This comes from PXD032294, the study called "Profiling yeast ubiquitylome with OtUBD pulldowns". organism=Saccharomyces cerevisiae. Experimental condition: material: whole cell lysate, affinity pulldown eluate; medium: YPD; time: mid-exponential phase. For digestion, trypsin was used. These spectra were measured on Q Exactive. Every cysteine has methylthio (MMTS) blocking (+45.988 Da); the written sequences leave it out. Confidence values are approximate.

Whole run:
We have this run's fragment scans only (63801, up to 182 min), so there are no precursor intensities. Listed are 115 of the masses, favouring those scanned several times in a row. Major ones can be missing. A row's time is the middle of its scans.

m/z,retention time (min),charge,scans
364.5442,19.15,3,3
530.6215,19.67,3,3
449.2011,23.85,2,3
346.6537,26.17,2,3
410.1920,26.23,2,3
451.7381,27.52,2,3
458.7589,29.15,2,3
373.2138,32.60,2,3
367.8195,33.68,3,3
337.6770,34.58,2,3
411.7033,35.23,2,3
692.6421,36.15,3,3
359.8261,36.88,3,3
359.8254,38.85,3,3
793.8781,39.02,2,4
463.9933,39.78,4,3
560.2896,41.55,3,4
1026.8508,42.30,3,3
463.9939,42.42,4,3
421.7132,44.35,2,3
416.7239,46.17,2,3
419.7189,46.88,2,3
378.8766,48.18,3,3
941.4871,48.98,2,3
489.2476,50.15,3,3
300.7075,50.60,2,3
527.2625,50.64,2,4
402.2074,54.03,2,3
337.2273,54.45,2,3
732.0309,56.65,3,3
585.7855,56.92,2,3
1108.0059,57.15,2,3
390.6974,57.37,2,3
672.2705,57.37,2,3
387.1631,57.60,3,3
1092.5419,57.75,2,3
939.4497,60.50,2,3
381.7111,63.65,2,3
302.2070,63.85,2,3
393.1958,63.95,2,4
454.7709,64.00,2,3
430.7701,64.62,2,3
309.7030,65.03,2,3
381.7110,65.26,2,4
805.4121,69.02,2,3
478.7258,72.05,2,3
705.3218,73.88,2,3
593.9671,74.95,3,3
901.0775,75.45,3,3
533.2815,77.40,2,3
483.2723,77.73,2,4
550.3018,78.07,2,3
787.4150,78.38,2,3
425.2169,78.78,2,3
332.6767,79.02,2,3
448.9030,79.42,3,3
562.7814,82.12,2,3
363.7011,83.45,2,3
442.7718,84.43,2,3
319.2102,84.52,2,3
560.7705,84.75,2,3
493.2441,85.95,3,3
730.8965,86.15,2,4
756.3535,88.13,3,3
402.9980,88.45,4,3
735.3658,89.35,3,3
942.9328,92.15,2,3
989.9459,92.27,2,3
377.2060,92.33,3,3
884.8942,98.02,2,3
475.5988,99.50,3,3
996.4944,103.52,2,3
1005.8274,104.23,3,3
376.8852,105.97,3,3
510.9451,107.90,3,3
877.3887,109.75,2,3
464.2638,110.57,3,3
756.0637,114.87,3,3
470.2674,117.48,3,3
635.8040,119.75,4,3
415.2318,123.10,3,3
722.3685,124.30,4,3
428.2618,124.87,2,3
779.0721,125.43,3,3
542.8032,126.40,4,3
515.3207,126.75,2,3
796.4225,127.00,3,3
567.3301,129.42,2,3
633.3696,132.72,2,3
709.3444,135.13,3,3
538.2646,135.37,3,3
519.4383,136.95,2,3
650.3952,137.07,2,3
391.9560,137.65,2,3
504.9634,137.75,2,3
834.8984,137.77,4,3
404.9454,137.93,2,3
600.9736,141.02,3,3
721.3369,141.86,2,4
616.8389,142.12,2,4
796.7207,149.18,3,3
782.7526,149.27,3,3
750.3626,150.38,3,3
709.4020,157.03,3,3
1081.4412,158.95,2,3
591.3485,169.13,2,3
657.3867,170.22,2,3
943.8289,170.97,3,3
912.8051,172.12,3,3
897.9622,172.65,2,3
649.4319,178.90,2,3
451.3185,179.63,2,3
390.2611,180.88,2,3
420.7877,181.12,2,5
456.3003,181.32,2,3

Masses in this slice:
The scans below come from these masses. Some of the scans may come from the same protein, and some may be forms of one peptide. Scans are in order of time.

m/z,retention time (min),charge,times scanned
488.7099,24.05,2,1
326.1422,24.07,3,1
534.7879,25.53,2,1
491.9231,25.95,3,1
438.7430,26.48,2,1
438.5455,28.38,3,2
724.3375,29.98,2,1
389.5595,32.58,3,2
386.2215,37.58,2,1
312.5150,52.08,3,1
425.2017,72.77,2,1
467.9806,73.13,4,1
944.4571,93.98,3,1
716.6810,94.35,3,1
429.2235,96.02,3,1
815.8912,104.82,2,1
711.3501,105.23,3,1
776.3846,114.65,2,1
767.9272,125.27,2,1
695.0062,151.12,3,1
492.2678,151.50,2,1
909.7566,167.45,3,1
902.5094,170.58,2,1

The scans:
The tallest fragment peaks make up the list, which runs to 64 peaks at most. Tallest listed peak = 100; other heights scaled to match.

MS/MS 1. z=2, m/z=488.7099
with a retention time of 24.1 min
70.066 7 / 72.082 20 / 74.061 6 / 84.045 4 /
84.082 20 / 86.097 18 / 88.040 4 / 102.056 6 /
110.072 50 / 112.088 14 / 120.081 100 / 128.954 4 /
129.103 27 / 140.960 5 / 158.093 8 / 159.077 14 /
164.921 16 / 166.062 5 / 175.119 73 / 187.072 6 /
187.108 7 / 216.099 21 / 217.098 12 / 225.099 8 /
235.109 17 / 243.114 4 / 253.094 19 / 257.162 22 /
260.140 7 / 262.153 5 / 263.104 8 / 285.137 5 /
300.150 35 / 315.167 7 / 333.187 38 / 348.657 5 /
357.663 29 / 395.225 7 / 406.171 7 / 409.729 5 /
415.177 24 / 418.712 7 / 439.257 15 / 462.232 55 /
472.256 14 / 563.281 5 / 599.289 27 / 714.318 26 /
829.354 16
Assigned peaks:
175.12: y1
262.15: y2
333.19: y3
462.23: y4
599.29: y5
300.15: y5 2+
714.32: y6
357.66: y6 2+
829.35: y7
415.18: y7 2+
263.10: b2
158.09: y1-NH3
348.66: y6-H2O 2+
406.17: y7-H2O 2+
235.11: a2
159.08: int. AS
225.10: int. DH-CO
253.09: int. DH
84.05: imm. E-H2O
88.04: imm. D
102.06: imm. E
110.07: imm. H
112.09: imm. R-NH3
120.08: imm. F
Proposed sequence: FDDHEASR, almost certain
Protein: [NU+] prion formation protein 1 (NEW1, Q08972)

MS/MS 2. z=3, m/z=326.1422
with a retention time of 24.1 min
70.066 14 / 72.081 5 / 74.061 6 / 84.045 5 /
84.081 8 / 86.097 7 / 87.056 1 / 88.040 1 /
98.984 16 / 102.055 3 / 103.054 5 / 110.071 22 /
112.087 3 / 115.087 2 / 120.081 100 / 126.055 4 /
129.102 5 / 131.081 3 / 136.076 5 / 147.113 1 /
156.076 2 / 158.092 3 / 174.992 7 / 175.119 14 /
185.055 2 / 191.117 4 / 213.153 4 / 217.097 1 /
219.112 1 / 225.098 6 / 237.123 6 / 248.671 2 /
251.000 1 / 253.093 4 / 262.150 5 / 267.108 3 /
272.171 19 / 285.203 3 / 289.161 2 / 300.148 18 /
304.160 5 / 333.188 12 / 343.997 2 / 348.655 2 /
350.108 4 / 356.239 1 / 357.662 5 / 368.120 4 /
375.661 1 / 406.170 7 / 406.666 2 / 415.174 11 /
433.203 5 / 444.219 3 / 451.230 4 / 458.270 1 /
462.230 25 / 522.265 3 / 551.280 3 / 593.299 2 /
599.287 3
Same neutral mass as scan 1, in a different charge state and at about the same time. Recurring here: scan 1's y1, y2, y3, y4, y5, y5 2+, y6 2+ and y7 2+.
Assigned peaks:
175.12: y1
262.15: y2
333.19: y3
462.23: y4
599.29: y5
300.15: y5 2+
357.66: y6 2+
415.17: y7 2+
158.09: y1-NH3
444.22: y4-H2O
348.66: y6-H2O 2+
406.17: y7-H2O 2+
225.10: int. DH-CO
253.09: int. DH
267.11: int. HE
368.12: int. DDH
84.05: imm. E-H2O
88.04: imm. D
102.06: imm. E
110.07: imm. H
112.09: imm. R-NH3
120.08: imm. F
Proposed sequence: FDDHEASR, almost certain
Protein: [NU+] prion formation protein 1 (NEW1, Q08972)

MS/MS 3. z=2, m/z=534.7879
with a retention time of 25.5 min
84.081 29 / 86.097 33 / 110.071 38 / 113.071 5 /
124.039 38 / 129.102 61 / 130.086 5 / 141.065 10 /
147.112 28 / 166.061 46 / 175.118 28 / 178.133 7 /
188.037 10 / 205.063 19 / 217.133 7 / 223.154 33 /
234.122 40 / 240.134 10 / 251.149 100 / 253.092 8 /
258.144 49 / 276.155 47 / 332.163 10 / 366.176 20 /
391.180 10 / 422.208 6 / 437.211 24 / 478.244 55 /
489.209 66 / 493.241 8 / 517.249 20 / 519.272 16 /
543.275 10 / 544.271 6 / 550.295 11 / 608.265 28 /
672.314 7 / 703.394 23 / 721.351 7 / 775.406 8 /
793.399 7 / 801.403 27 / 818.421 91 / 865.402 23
Assigned peaks:
147.11: y1
276.16: y2
391.18: y3
519.27: y4
703.39: y6
818.42: y7
478.24: y8 2+
251.15: b2
366.18: b3
437.21: b4
550.30: b5
129.10: y1-H2O
130.09: y1-NH3
258.14: y2-H2O
775.41: b7-H2O
223.15: a2
253.09: int. HD
84.08: imm. K-NH3
86.10: imm. L/I
110.07: imm. H
Proposed sequence: LHDALKDEK, almost certain
Protein: H/ACA ribonucleoprotein complex subunit CBF5 (CBF5, P33322)

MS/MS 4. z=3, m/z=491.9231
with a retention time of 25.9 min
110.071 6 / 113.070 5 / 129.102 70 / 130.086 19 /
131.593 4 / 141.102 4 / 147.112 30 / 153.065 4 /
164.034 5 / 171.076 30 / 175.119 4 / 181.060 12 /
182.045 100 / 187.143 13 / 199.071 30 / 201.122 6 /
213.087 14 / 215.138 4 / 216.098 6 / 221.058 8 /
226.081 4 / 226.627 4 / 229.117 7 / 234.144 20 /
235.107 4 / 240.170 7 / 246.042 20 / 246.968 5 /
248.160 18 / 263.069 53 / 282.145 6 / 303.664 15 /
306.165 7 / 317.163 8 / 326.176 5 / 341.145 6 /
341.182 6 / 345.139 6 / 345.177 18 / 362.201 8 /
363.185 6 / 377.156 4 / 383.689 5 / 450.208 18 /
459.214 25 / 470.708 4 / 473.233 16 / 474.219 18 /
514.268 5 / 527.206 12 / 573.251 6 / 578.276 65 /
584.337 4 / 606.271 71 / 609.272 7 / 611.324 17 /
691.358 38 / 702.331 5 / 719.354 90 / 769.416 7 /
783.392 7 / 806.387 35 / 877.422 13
Assigned peaks:
147.11: y1
234.14: y2
363.19: y3
578.28: y5
691.36: y6
806.39: y7
877.42: y8
129.10: b2 2+
783.39: b7
130.09: y1-NH3
345.18: y3-H2O
473.23: y4-H2O
474.22: y4-NH3
240.17: b2-NH3
226.63: b4-NH3 2+
326.18: b6-NH3 2+
383.69: b7-NH3 2+
341.15: int. PDQ
341.18: int. KPD
345.14: int. SQE
527.21: int. PDQAD
Proposed sequence: KKPDQADLSQESK, almost certain
Protein: Serine/threonine-protein kinase RCK2 (RCK2, P38623)

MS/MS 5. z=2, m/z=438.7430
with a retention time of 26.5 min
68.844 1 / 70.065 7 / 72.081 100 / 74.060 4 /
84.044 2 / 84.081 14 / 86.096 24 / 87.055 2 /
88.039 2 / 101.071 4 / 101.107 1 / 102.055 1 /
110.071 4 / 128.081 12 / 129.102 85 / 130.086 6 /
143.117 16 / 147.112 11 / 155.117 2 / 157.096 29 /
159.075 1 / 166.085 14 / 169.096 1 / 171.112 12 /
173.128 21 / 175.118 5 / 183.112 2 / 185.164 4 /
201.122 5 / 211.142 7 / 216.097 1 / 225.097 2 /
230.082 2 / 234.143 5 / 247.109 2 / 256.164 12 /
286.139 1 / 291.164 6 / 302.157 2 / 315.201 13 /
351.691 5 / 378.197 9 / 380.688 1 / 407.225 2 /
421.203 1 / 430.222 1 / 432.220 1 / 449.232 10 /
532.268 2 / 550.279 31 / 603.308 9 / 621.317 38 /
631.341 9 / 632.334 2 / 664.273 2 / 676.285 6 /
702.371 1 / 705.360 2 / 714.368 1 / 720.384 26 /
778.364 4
Assigned peaks:
147.11: y1
234.14: y2
291.16: y3
378.20: y4
449.23: y5
550.28: y6
621.32: y7
720.38: y8
157.10: b2
256.16: b3
130.09: y1-NH3
532.27: y6-H2O
603.31: y7-H2O
302.16: y7-H2O 2+
702.37: y8-H2O
351.69: y8-H2O 2+
129.10: a2
430.22: precursor-NH3 2+
143.12: int. VA-CO
159.08: int. AS
171.11: int. VA
216.10: int. ASG
72.08: imm. V
74.06: imm. T
84.08: imm. K-NH3
101.11: imm. K
Proposed sequence: GVVATASGSK, almost certain
Protein: Vacuolar protein sorting-associated protein 35 (VPS35, P34110)

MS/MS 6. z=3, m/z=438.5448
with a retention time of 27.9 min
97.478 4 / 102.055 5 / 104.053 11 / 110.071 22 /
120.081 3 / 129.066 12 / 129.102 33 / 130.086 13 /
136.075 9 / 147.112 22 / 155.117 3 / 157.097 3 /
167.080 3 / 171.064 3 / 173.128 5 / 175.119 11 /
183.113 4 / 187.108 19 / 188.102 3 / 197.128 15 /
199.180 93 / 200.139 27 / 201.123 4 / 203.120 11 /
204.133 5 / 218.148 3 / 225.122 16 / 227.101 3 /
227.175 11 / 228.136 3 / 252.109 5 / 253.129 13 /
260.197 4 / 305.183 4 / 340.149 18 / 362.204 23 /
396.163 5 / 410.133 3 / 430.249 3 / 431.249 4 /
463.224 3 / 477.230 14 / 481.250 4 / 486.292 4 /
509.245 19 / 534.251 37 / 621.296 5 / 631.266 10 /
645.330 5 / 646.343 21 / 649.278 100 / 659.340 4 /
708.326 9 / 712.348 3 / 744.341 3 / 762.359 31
Assigned peaks:
175.12: y1
463.22: y4
621.30: y6
708.33: y7
252.11: b2
396.16: b4
509.25: b5
762.36: b8-H2O
481.25: a5
110.07: imm. H
Proposed sequence: HNSGLPSSANSSR, highly likely
Protein: HMG2-induced ER-remodeling protein 1 (HER1, Q12276)

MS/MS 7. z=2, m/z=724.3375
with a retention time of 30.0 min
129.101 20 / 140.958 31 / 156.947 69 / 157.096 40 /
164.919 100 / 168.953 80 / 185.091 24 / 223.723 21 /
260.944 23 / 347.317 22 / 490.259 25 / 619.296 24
Assigned peaks:
490.26: y4
619.30: y5
185.09: b2
129.10: y1-H2O
157.10: a2
Proposed sequence: SPSNDSLQESQQK, highly likely
Protein: HMG2-induced ER-remodeling protein 1 (HER1, Q12276)

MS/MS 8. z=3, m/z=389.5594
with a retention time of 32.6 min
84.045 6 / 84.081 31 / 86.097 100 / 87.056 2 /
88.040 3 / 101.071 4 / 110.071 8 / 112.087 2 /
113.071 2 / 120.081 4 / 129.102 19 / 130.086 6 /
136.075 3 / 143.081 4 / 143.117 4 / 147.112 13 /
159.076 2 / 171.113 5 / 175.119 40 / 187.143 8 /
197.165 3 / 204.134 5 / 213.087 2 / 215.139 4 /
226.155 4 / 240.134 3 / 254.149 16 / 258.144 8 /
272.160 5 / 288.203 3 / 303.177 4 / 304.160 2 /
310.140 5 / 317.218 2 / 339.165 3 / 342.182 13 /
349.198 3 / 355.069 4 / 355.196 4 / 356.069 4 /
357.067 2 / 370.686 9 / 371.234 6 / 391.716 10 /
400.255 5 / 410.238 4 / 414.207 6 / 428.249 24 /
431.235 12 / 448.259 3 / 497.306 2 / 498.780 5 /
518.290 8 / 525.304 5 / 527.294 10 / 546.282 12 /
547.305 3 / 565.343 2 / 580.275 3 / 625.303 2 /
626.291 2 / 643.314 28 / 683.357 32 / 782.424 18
Assigned peaks:
175.12: y1
304.16: y2
683.36: y4
342.18: y4 2+
782.42: y5
391.72: y5 2+
448.26: y6 2+
498.78: y7 2+
527.29: y8 2+
171.11: b2
272.16: b3
518.29: y8-H2O 2+
254.15: b3-H2O
143.12: a2
159.08: int. GT
187.14: int. TI-CO
215.14: int. TI
84.05: imm. E-H2O
86.10: imm. L/I
110.07: imm. H
112.09: imm. R-NH3
Proposed sequence: IGTIVHK(+114.04)ER, highly likely
Protein: Small ribosomal subunit protein eS4B (RPS4B, P0CX36)

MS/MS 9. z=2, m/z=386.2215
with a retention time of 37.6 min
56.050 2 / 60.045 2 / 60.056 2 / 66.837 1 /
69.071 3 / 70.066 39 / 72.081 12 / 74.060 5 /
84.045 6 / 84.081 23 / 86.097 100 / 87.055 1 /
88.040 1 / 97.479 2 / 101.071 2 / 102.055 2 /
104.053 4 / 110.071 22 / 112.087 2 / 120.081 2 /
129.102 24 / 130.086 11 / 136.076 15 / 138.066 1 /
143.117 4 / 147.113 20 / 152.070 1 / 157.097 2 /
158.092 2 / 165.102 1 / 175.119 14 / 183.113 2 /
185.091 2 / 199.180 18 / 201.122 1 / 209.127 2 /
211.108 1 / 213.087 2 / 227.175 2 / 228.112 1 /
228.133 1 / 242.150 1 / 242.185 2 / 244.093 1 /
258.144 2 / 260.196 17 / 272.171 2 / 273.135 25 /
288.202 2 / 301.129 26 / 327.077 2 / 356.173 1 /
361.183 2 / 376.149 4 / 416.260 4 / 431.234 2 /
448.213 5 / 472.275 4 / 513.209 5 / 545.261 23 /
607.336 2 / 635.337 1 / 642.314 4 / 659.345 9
Assigned peaks: nothing assigned
Proposed sequence: unknown

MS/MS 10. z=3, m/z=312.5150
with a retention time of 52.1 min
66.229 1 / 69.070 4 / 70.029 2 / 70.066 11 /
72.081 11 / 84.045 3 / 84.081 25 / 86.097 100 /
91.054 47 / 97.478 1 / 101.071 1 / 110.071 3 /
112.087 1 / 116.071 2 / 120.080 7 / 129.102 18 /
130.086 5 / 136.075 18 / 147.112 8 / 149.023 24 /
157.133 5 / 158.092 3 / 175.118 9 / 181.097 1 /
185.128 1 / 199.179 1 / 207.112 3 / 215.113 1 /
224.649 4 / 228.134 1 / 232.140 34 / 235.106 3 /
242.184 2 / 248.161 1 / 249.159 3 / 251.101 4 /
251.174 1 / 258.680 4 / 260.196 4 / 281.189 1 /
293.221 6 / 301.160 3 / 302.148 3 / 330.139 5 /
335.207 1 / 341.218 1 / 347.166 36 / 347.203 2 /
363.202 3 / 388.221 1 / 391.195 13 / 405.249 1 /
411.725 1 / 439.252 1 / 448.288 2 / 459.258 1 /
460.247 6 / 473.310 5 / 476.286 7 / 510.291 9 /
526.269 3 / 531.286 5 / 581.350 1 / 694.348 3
Assigned peaks:
175.12: y1
232.14: y2
347.17: y3
460.25: y4
531.29: y5
694.35: y6
411.73: y7 2+
242.18: b2
405.25: b3
476.29: b4
158.09: y1-NH3
215.11: y2-NH3
330.14: y3-NH3
388.22: b3-NH3
459.26: b4-NH3
448.29: a4
157.13: int. AL-CO
185.13: int. AL
207.11: int. YA-CO
235.11: int. YA
363.20: int. KYA
84.08: imm. K-NH3
86.10: imm. L/I
112.09: imm. R-NH3
136.08: imm. Y
Proposed sequence: LKYALN(+0.98)GR, almost certain
Protein: Small ribosomal subunit protein eS4B (RPS4B, P0CX36)

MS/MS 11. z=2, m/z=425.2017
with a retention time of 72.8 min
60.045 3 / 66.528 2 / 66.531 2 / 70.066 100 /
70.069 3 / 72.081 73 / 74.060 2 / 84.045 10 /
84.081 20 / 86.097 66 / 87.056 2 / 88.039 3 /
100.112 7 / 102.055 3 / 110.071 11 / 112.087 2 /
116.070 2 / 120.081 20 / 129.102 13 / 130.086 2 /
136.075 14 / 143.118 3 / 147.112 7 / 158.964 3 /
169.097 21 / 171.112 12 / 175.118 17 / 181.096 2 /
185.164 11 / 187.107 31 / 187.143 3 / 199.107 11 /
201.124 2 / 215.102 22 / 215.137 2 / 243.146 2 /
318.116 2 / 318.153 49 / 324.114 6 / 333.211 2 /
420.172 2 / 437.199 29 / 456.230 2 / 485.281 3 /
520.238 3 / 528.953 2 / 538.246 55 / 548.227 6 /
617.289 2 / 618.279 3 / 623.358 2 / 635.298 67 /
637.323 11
Assigned peaks:
175.12: y1
324.11: y2
437.20: y3
538.25: y4
635.30: y5
318.15: y5 2+
215.10: b2
420.17: y3-NH3
520.24: y4-H2O
617.29: y5-H2O
187.11: a2
171.11: int. PT-CO
181.10: int. PT-H2O
187.14: int. TL-CO
199.11: int. PT
215.14: int. TL
70.07: imm. P
72.08: imm. V
74.06: imm. T
86.10: imm. L/I
88.04: imm. D
112.09: imm. R-NH3
Proposed sequence: VDPTLCR, almost certain
Protein: Eukaryotic translation initiation factor 2 subunit gamma (GCD11, P32481)

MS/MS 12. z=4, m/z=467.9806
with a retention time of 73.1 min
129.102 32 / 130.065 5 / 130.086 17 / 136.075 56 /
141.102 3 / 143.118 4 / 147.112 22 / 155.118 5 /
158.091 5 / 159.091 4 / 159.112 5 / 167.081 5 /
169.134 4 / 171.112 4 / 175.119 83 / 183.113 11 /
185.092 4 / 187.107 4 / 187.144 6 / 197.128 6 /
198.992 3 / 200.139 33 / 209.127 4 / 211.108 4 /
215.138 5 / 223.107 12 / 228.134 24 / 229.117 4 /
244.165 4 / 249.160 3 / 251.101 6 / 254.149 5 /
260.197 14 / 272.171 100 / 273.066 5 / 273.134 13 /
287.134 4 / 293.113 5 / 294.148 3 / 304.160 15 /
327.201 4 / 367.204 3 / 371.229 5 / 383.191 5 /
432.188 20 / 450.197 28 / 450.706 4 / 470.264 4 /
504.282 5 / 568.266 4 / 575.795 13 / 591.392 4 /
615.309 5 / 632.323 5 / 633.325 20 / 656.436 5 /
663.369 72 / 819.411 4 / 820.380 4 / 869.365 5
Assigned peaks:
147.11: y1
294.15: y2
568.27: y4
869.37: y7
228.13: b2
327.20: b3
129.10: y1-H2O
130.09: y1-NH3
211.11: b2-NH3
200.14: a2
504.28: int. IVQY
136.08: imm. Y
Proposed sequence: NIVQYPSVVADDHHM(+15.99)K, highly likely
Protein: Serine/threonine-protein kinase RCK2 (RCK2, P38623)

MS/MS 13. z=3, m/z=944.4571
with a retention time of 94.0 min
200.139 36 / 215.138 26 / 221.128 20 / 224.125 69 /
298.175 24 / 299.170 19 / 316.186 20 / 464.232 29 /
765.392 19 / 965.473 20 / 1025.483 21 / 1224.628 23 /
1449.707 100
Assigned peaks:
464.23: y4
765.39: y7
965.47: y9
1449.71: y14
215.14: b2
316.19: b3
298.18: b3-H2O
1025.48: b19-NH3 2+
Proposed sequence: TLTFQNISSDM(+15.99)KPQSTAAETSISTEK, about even
Protein: Nucleoporin NUP82 (NUP82, P40368), if the peptide is right

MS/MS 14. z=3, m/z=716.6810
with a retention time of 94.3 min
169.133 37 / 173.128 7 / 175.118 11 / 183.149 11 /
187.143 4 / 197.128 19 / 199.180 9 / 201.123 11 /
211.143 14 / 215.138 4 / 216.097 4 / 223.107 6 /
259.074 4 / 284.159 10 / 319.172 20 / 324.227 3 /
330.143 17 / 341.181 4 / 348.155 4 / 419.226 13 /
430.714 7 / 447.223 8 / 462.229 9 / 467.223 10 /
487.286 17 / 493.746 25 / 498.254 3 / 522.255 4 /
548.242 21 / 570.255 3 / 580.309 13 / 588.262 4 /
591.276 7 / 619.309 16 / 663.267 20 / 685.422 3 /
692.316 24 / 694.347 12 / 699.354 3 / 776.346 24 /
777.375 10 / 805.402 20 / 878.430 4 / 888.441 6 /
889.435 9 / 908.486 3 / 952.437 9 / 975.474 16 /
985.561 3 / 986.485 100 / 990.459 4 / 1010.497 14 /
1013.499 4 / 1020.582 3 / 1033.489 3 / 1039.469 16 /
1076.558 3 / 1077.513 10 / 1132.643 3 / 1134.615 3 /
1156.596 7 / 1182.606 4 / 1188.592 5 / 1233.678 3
Assigned peaks:
175.12: y1
462.23: y4
591.28: y5
692.32: y6
805.40: y7
952.44: y8
1039.47: y9
467.22: b4
580.31: b5
694.35: b6
223.11: y4-NH3 2+
888.44: y8-CH4SO
975.47: y9-CH4SO
776.35: y14-NH3 2+
889.44: y16-NH3 2+
878.43: b8-H2O
348.16: int. SM(+15.99)L
447.22: int. VSM(+15.99)L
Proposed sequence: HSELINTTNVSM(+15.99)LTETGER, almost certain
Protein: U3 small nucleolar RNA-associated protein 10 (UTP10, P42945)

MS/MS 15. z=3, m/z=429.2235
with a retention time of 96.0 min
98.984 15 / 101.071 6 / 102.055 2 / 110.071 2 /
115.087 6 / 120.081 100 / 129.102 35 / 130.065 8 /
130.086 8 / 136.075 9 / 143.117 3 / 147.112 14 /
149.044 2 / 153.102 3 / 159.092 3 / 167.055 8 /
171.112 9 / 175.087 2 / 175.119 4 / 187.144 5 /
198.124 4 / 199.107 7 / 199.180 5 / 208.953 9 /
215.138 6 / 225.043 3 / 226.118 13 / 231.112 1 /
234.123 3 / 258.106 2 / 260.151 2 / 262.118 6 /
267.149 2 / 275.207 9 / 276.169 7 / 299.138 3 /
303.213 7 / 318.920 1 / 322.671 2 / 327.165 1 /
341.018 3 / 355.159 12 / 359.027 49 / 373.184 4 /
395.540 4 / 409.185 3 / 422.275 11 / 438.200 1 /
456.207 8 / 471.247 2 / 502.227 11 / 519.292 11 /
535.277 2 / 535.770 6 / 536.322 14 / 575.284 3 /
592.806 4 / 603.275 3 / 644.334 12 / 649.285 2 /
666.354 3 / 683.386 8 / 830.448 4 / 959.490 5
Assigned peaks:
147.11: y1
275.21: y2
422.28: y3
536.32: y4
683.39: y5
830.45: y6
959.49: y7
592.81: y9 2+
395.54: y9 3+
199.11: b2
327.17: b3
456.21: b4
603.28: b5
129.10: y1-H2O
130.09: y1-NH3
519.29: y4-NH3
260.15: y4-NH3 2+
666.35: y5-NH3
471.25: y7-H2O 2+
535.28: y8-H2O 2+
535.77: y8-NH3 2+
438.20: b4-H2O
171.11: a2
575.28: a5
198.12: int. PQ-CO
226.12: int. PQ
234.12: int. FN-CO
258.11: int. QE
262.12: int. FN
276.17: int. FK
355.16: int. PQE
409.19: int. FFN
502.23: int. PQEF
101.07: imm. Q
102.06: imm. E
120.08: imm. F
Proposed sequence: TPQEFFNFKK, almost certain
Protein: Prenylated Rab acceptor 1 (YIP3, P53633)

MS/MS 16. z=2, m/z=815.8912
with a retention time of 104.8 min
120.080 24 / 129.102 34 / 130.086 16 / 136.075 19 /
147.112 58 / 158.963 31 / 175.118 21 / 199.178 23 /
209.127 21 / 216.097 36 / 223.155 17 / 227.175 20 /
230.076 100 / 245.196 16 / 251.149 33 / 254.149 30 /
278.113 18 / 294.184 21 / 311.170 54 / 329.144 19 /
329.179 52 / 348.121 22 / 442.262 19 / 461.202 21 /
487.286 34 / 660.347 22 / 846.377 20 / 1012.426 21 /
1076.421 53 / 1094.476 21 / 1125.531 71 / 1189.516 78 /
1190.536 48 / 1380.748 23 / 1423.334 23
Assigned peaks:
147.11: y1
846.38: y6
1076.42: y8
1189.52: y9
329.18: b3
442.26: b4
129.10: y1-H2O
130.09: y1-NH3
1012.43: y8-CH4SO
311.17: b3-H2O
120.08: imm. F
136.08: imm. Y
Proposed sequence: LSQIIDDNFQM(+15.99)YK, highly likely
Protein: Vacuolar protein sorting-associated protein 35 (VPS35, P34110)

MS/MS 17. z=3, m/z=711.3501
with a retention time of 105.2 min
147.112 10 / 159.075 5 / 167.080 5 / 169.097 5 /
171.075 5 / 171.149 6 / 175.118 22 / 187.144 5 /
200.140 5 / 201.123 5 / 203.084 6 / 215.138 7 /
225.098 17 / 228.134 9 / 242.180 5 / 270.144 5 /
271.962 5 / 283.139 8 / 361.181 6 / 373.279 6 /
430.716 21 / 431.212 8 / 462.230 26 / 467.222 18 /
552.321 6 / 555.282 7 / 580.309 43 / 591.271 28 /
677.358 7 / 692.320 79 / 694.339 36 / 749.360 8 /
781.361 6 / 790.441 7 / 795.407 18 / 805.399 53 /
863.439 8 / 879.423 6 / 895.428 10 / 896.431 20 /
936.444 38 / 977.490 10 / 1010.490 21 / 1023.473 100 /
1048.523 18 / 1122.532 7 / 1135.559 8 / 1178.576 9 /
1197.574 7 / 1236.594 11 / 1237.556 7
Relative to scan 14, this peptide measures about 15.99 Da lighter. The peaks in common include scan 14's b4, b5, b6, y1, y4, y5, y6 and y7. Moved by the same mass: scan 14's y8 to 936.44, y9 to 1023.47.
Assigned peaks:
175.12: y1
361.18: y3
462.23: y4
591.27: y5
692.32: y6
805.40: y7
936.44: y8
1023.47: y9
1122.53: y10
1236.59: y11
225.10: b2
467.22: b4
580.31: b5
694.34: b6
795.41: b7
1010.49: b9
555.28: b10 2+
879.42: b8-NH3
1178.58: b11-H2O
159.08: int. TG
187.14: int. LT-CO
200.14: int. IN-CO
215.14: int. LT
228.13: int. IN
Proposed sequence: HSELINTTNVSMLTETGER, almost certain
Protein: U3 small nucleolar RNA-associated protein 10 (UTP10, P42945)

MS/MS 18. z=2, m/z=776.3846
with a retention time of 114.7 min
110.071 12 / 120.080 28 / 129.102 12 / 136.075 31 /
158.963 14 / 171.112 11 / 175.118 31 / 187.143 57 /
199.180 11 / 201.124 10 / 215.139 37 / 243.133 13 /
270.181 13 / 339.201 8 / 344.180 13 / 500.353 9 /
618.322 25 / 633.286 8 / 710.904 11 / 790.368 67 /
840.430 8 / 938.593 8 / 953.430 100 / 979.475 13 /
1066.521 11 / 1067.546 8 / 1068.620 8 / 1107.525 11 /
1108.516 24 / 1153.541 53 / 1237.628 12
Assigned peaks:
175.12: y1
618.32: y5
790.37: y7
953.43: y8
1066.52: y9
1153.54: y10
270.18: b3
633.29: y11-NH3 2+
129.10: a2
171.11: int. GL
201.12: int. SL
215.14: int. LE-CO
243.13: int. LE
136.08: imm. Y
Proposed sequence: VGLESLYGDELNSR, almost certain
Protein: HMG2-induced ER-remodeling protein 1 (HER1, Q12276)

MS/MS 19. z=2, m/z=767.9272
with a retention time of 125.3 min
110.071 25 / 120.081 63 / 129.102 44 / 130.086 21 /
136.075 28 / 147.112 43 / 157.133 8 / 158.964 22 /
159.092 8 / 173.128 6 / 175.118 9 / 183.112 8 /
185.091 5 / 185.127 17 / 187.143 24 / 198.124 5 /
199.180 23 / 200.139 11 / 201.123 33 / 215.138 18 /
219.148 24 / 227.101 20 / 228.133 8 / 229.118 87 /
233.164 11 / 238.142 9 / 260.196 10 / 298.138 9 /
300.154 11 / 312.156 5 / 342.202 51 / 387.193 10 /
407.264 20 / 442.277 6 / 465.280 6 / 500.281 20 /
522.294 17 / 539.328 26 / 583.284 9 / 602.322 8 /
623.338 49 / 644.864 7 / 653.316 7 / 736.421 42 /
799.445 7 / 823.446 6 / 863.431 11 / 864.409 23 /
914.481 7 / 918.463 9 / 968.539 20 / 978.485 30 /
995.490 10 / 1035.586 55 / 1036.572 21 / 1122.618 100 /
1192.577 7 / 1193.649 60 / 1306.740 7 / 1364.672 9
Assigned peaks:
147.11: y1
260.20: y2
407.26: y3
522.29: y4
623.34: y5
736.42: y6
1035.59: y8
1122.62: y9
1193.65: y10
1306.74: y11
229.12: b2
342.20: b3
500.28: b5
799.45: b7
129.10: y1-H2O
130.09: y1-NH3
644.86: y11-H2O 2+
201.12: a2
157.13: int. LA-CO
185.13: int. LA
187.14: int. IT-CO
215.14: int. IT
300.15: int. DLA
120.08: imm. F
Proposed sequence: IDLASGK(+114.04)ITDFIK, highly likely
Protein: Small ribosomal subunit protein eS4B (RPS4B, P0CX36)

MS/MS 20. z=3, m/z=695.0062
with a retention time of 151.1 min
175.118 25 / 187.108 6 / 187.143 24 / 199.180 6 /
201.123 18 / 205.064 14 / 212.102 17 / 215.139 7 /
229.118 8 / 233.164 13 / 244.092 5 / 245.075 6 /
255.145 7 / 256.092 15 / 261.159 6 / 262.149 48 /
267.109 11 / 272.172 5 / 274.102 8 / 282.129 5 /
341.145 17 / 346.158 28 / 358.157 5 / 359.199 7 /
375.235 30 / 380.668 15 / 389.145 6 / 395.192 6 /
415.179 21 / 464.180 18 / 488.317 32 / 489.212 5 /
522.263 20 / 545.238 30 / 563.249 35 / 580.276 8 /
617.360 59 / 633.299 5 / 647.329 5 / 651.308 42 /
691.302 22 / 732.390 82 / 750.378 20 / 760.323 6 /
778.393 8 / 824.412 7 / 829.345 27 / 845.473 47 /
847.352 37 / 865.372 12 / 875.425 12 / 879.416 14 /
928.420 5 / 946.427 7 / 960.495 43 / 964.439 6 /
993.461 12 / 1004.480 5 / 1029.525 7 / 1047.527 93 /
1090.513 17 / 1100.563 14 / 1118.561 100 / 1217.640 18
Assigned peaks: nothing assigned
Proposed sequence: unknown

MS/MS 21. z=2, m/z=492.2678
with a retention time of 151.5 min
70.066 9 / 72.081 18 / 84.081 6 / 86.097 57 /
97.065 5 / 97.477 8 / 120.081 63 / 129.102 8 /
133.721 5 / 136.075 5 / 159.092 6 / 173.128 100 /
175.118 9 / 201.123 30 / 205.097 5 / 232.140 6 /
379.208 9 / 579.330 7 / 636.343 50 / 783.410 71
Assigned peaks:
175.12: y1
232.14: y2
379.21: y3
579.33: y5
636.34: y6
783.41: y7
201.12: b2
173.13: a2
205.10: int. FG
86.10: imm. L/I
120.08: imm. F
Proposed sequence: SLFGSLFGR, almost certain
Protein: HMG2-induced ER-remodeling protein 1 (HER1, Q12276)

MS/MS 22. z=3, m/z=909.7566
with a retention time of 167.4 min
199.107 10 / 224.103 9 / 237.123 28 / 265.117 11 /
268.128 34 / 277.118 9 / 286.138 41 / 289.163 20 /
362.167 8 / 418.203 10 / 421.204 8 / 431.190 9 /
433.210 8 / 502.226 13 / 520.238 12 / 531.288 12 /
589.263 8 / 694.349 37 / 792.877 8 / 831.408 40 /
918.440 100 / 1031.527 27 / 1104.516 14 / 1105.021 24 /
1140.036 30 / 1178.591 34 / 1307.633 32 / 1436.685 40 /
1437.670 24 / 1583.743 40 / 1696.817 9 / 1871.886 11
Assigned peaks:
289.16: y2
418.20: y3
531.29: y4
694.35: y5
831.41: y6
918.44: y7
1031.53: y8
1178.59: y9
1307.63: y10
1436.69: y11
1583.74: y12
1696.82: y13
1104.52: y18 2+
1140.04: y19 2+
286.14: b3
520.24: b5
268.13: b3-H2O
431.19: b4-H2O
502.23: b5-H2O
589.26: b6-H2O
199.11: int. PT
237.12: int. TY-CO
265.12: int. TY
277.12: int. FE
362.17: int. PTY
433.21: int. PTYA
1105.02: y18 2+ iso1
Proposed sequence: SPTYASSYSSLFEEFISHYLENR, almost certain
Protein: U3 small nucleolar RNA-associated protein 10 (UTP10, P42945)

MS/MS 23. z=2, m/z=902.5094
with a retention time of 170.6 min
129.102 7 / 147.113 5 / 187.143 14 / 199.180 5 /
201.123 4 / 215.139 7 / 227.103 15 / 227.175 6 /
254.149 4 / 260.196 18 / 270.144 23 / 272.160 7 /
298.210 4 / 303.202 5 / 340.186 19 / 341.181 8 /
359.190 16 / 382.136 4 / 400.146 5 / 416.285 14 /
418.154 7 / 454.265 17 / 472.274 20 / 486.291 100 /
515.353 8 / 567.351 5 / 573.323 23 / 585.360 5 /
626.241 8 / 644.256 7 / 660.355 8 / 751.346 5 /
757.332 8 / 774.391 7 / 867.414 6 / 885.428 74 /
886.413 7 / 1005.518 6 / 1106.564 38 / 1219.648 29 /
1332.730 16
Assigned peaks:
147.11: y1
303.20: y3
416.29: y4
515.35: y5
1005.52: y9
1106.56: y10
1219.65: y11
1332.73: y12
201.12: b2
472.27: b5
585.36: b6
129.10: y1-H2O
270.14: b3-H2O
454.27: b5-H2O
567.35: b6-H2O
254.15: int. SLA-H2O
272.16: int. SLA
298.21: int. LAL
359.19: int. SSLA
Proposed sequence: ISSLALITNCVQVLGVK, more likely than not; or ISSALLITNCVQVLGVK, less likely
The order of two neighbouring residues is in doubt.
Protein: U3 small nucleolar RNA-associated protein 10 (UTP10, P42945), if the peptide is right

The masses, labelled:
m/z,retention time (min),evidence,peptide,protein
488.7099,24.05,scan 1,FDDHEASR,NEW1
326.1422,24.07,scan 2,FDDHEASR,NEW1
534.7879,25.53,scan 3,LHDALKDEK,CBF5
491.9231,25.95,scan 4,KKPDQADLSQESK,RCK2
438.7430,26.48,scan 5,GVVATASGSK,VPS35
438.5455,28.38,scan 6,HNSGLPSSANSSR,HER1
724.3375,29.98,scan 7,SPSNDSLQESQQK,HER1
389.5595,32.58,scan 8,IGTIVHK(+114.04)ER,RPS4B
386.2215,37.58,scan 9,unknown,-
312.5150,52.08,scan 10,LKYALN(+0.98)GR,RPS4B
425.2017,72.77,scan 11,VDPTLCR,GCD11
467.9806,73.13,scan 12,NIVQYPSVVADDHHM(+15.99)K,RCK2
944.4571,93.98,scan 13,TLTFQNISSDM(+15.99)KPQSTAAETSISTEK (uncertain),"NUP82, if the peptide is right"
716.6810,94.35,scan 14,HSELINTTNVSM(+15.99)LTETGER,UTP10
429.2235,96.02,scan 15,TPQEFFNFKK,YIP3
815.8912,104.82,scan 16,LSQIIDDNFQM(+15.99)YK,VPS35
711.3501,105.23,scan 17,HSELINTTNVSMLTETGER,UTP10
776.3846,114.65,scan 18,VGLESLYGDELNSR,HER1
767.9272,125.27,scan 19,IDLASGK(+114.04)ITDFIK,RPS4B
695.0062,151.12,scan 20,unknown,-
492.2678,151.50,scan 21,SLFGSLFGR,HER1
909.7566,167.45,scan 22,SPTYASSYSSLFEEFISHYLENR,UTP10
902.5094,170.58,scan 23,ISSLALITNCVQVLGVK (uncertain),"UTP10, if the peptide is right"

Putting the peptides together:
- Scans 4 and 12: 2 peptides of Serine/threonine-protein kinase RCK2 (RCK2, P38623). These scans cover residues 11-23 and 55-70 of its 610 residues.
- Scans 5 and 16: 2 peptides of Vacuolar protein sorting-associated protein 35 (VPS35, P34110). These scans cover residues 208-220 and 900-909 of its 944 residues.
- Scans 6, 7, 18 and 21: 4 peptides of HMG2-induced ER-remodeling protein 1 (HER1, Q12276). These scans cover residues 169-177, 1112-1124 and 1188-1214 of its 1246 residues.
- Scans 8, 10 and 19: 3 peptides of Small ribosomal subunit protein eS4B (RPS4B, P0CX36). These scans cover residues 52-59, 162-174 and 192-200 of its 261 residues.
- Scans 14, 17 and 22: 2 peptides of U3 small nucleolar RNA-associated protein 10 (UTP10, P42945). These scans cover residues 472-490 and 677-699 of its 1769 residues. Scan 23 may belong here too.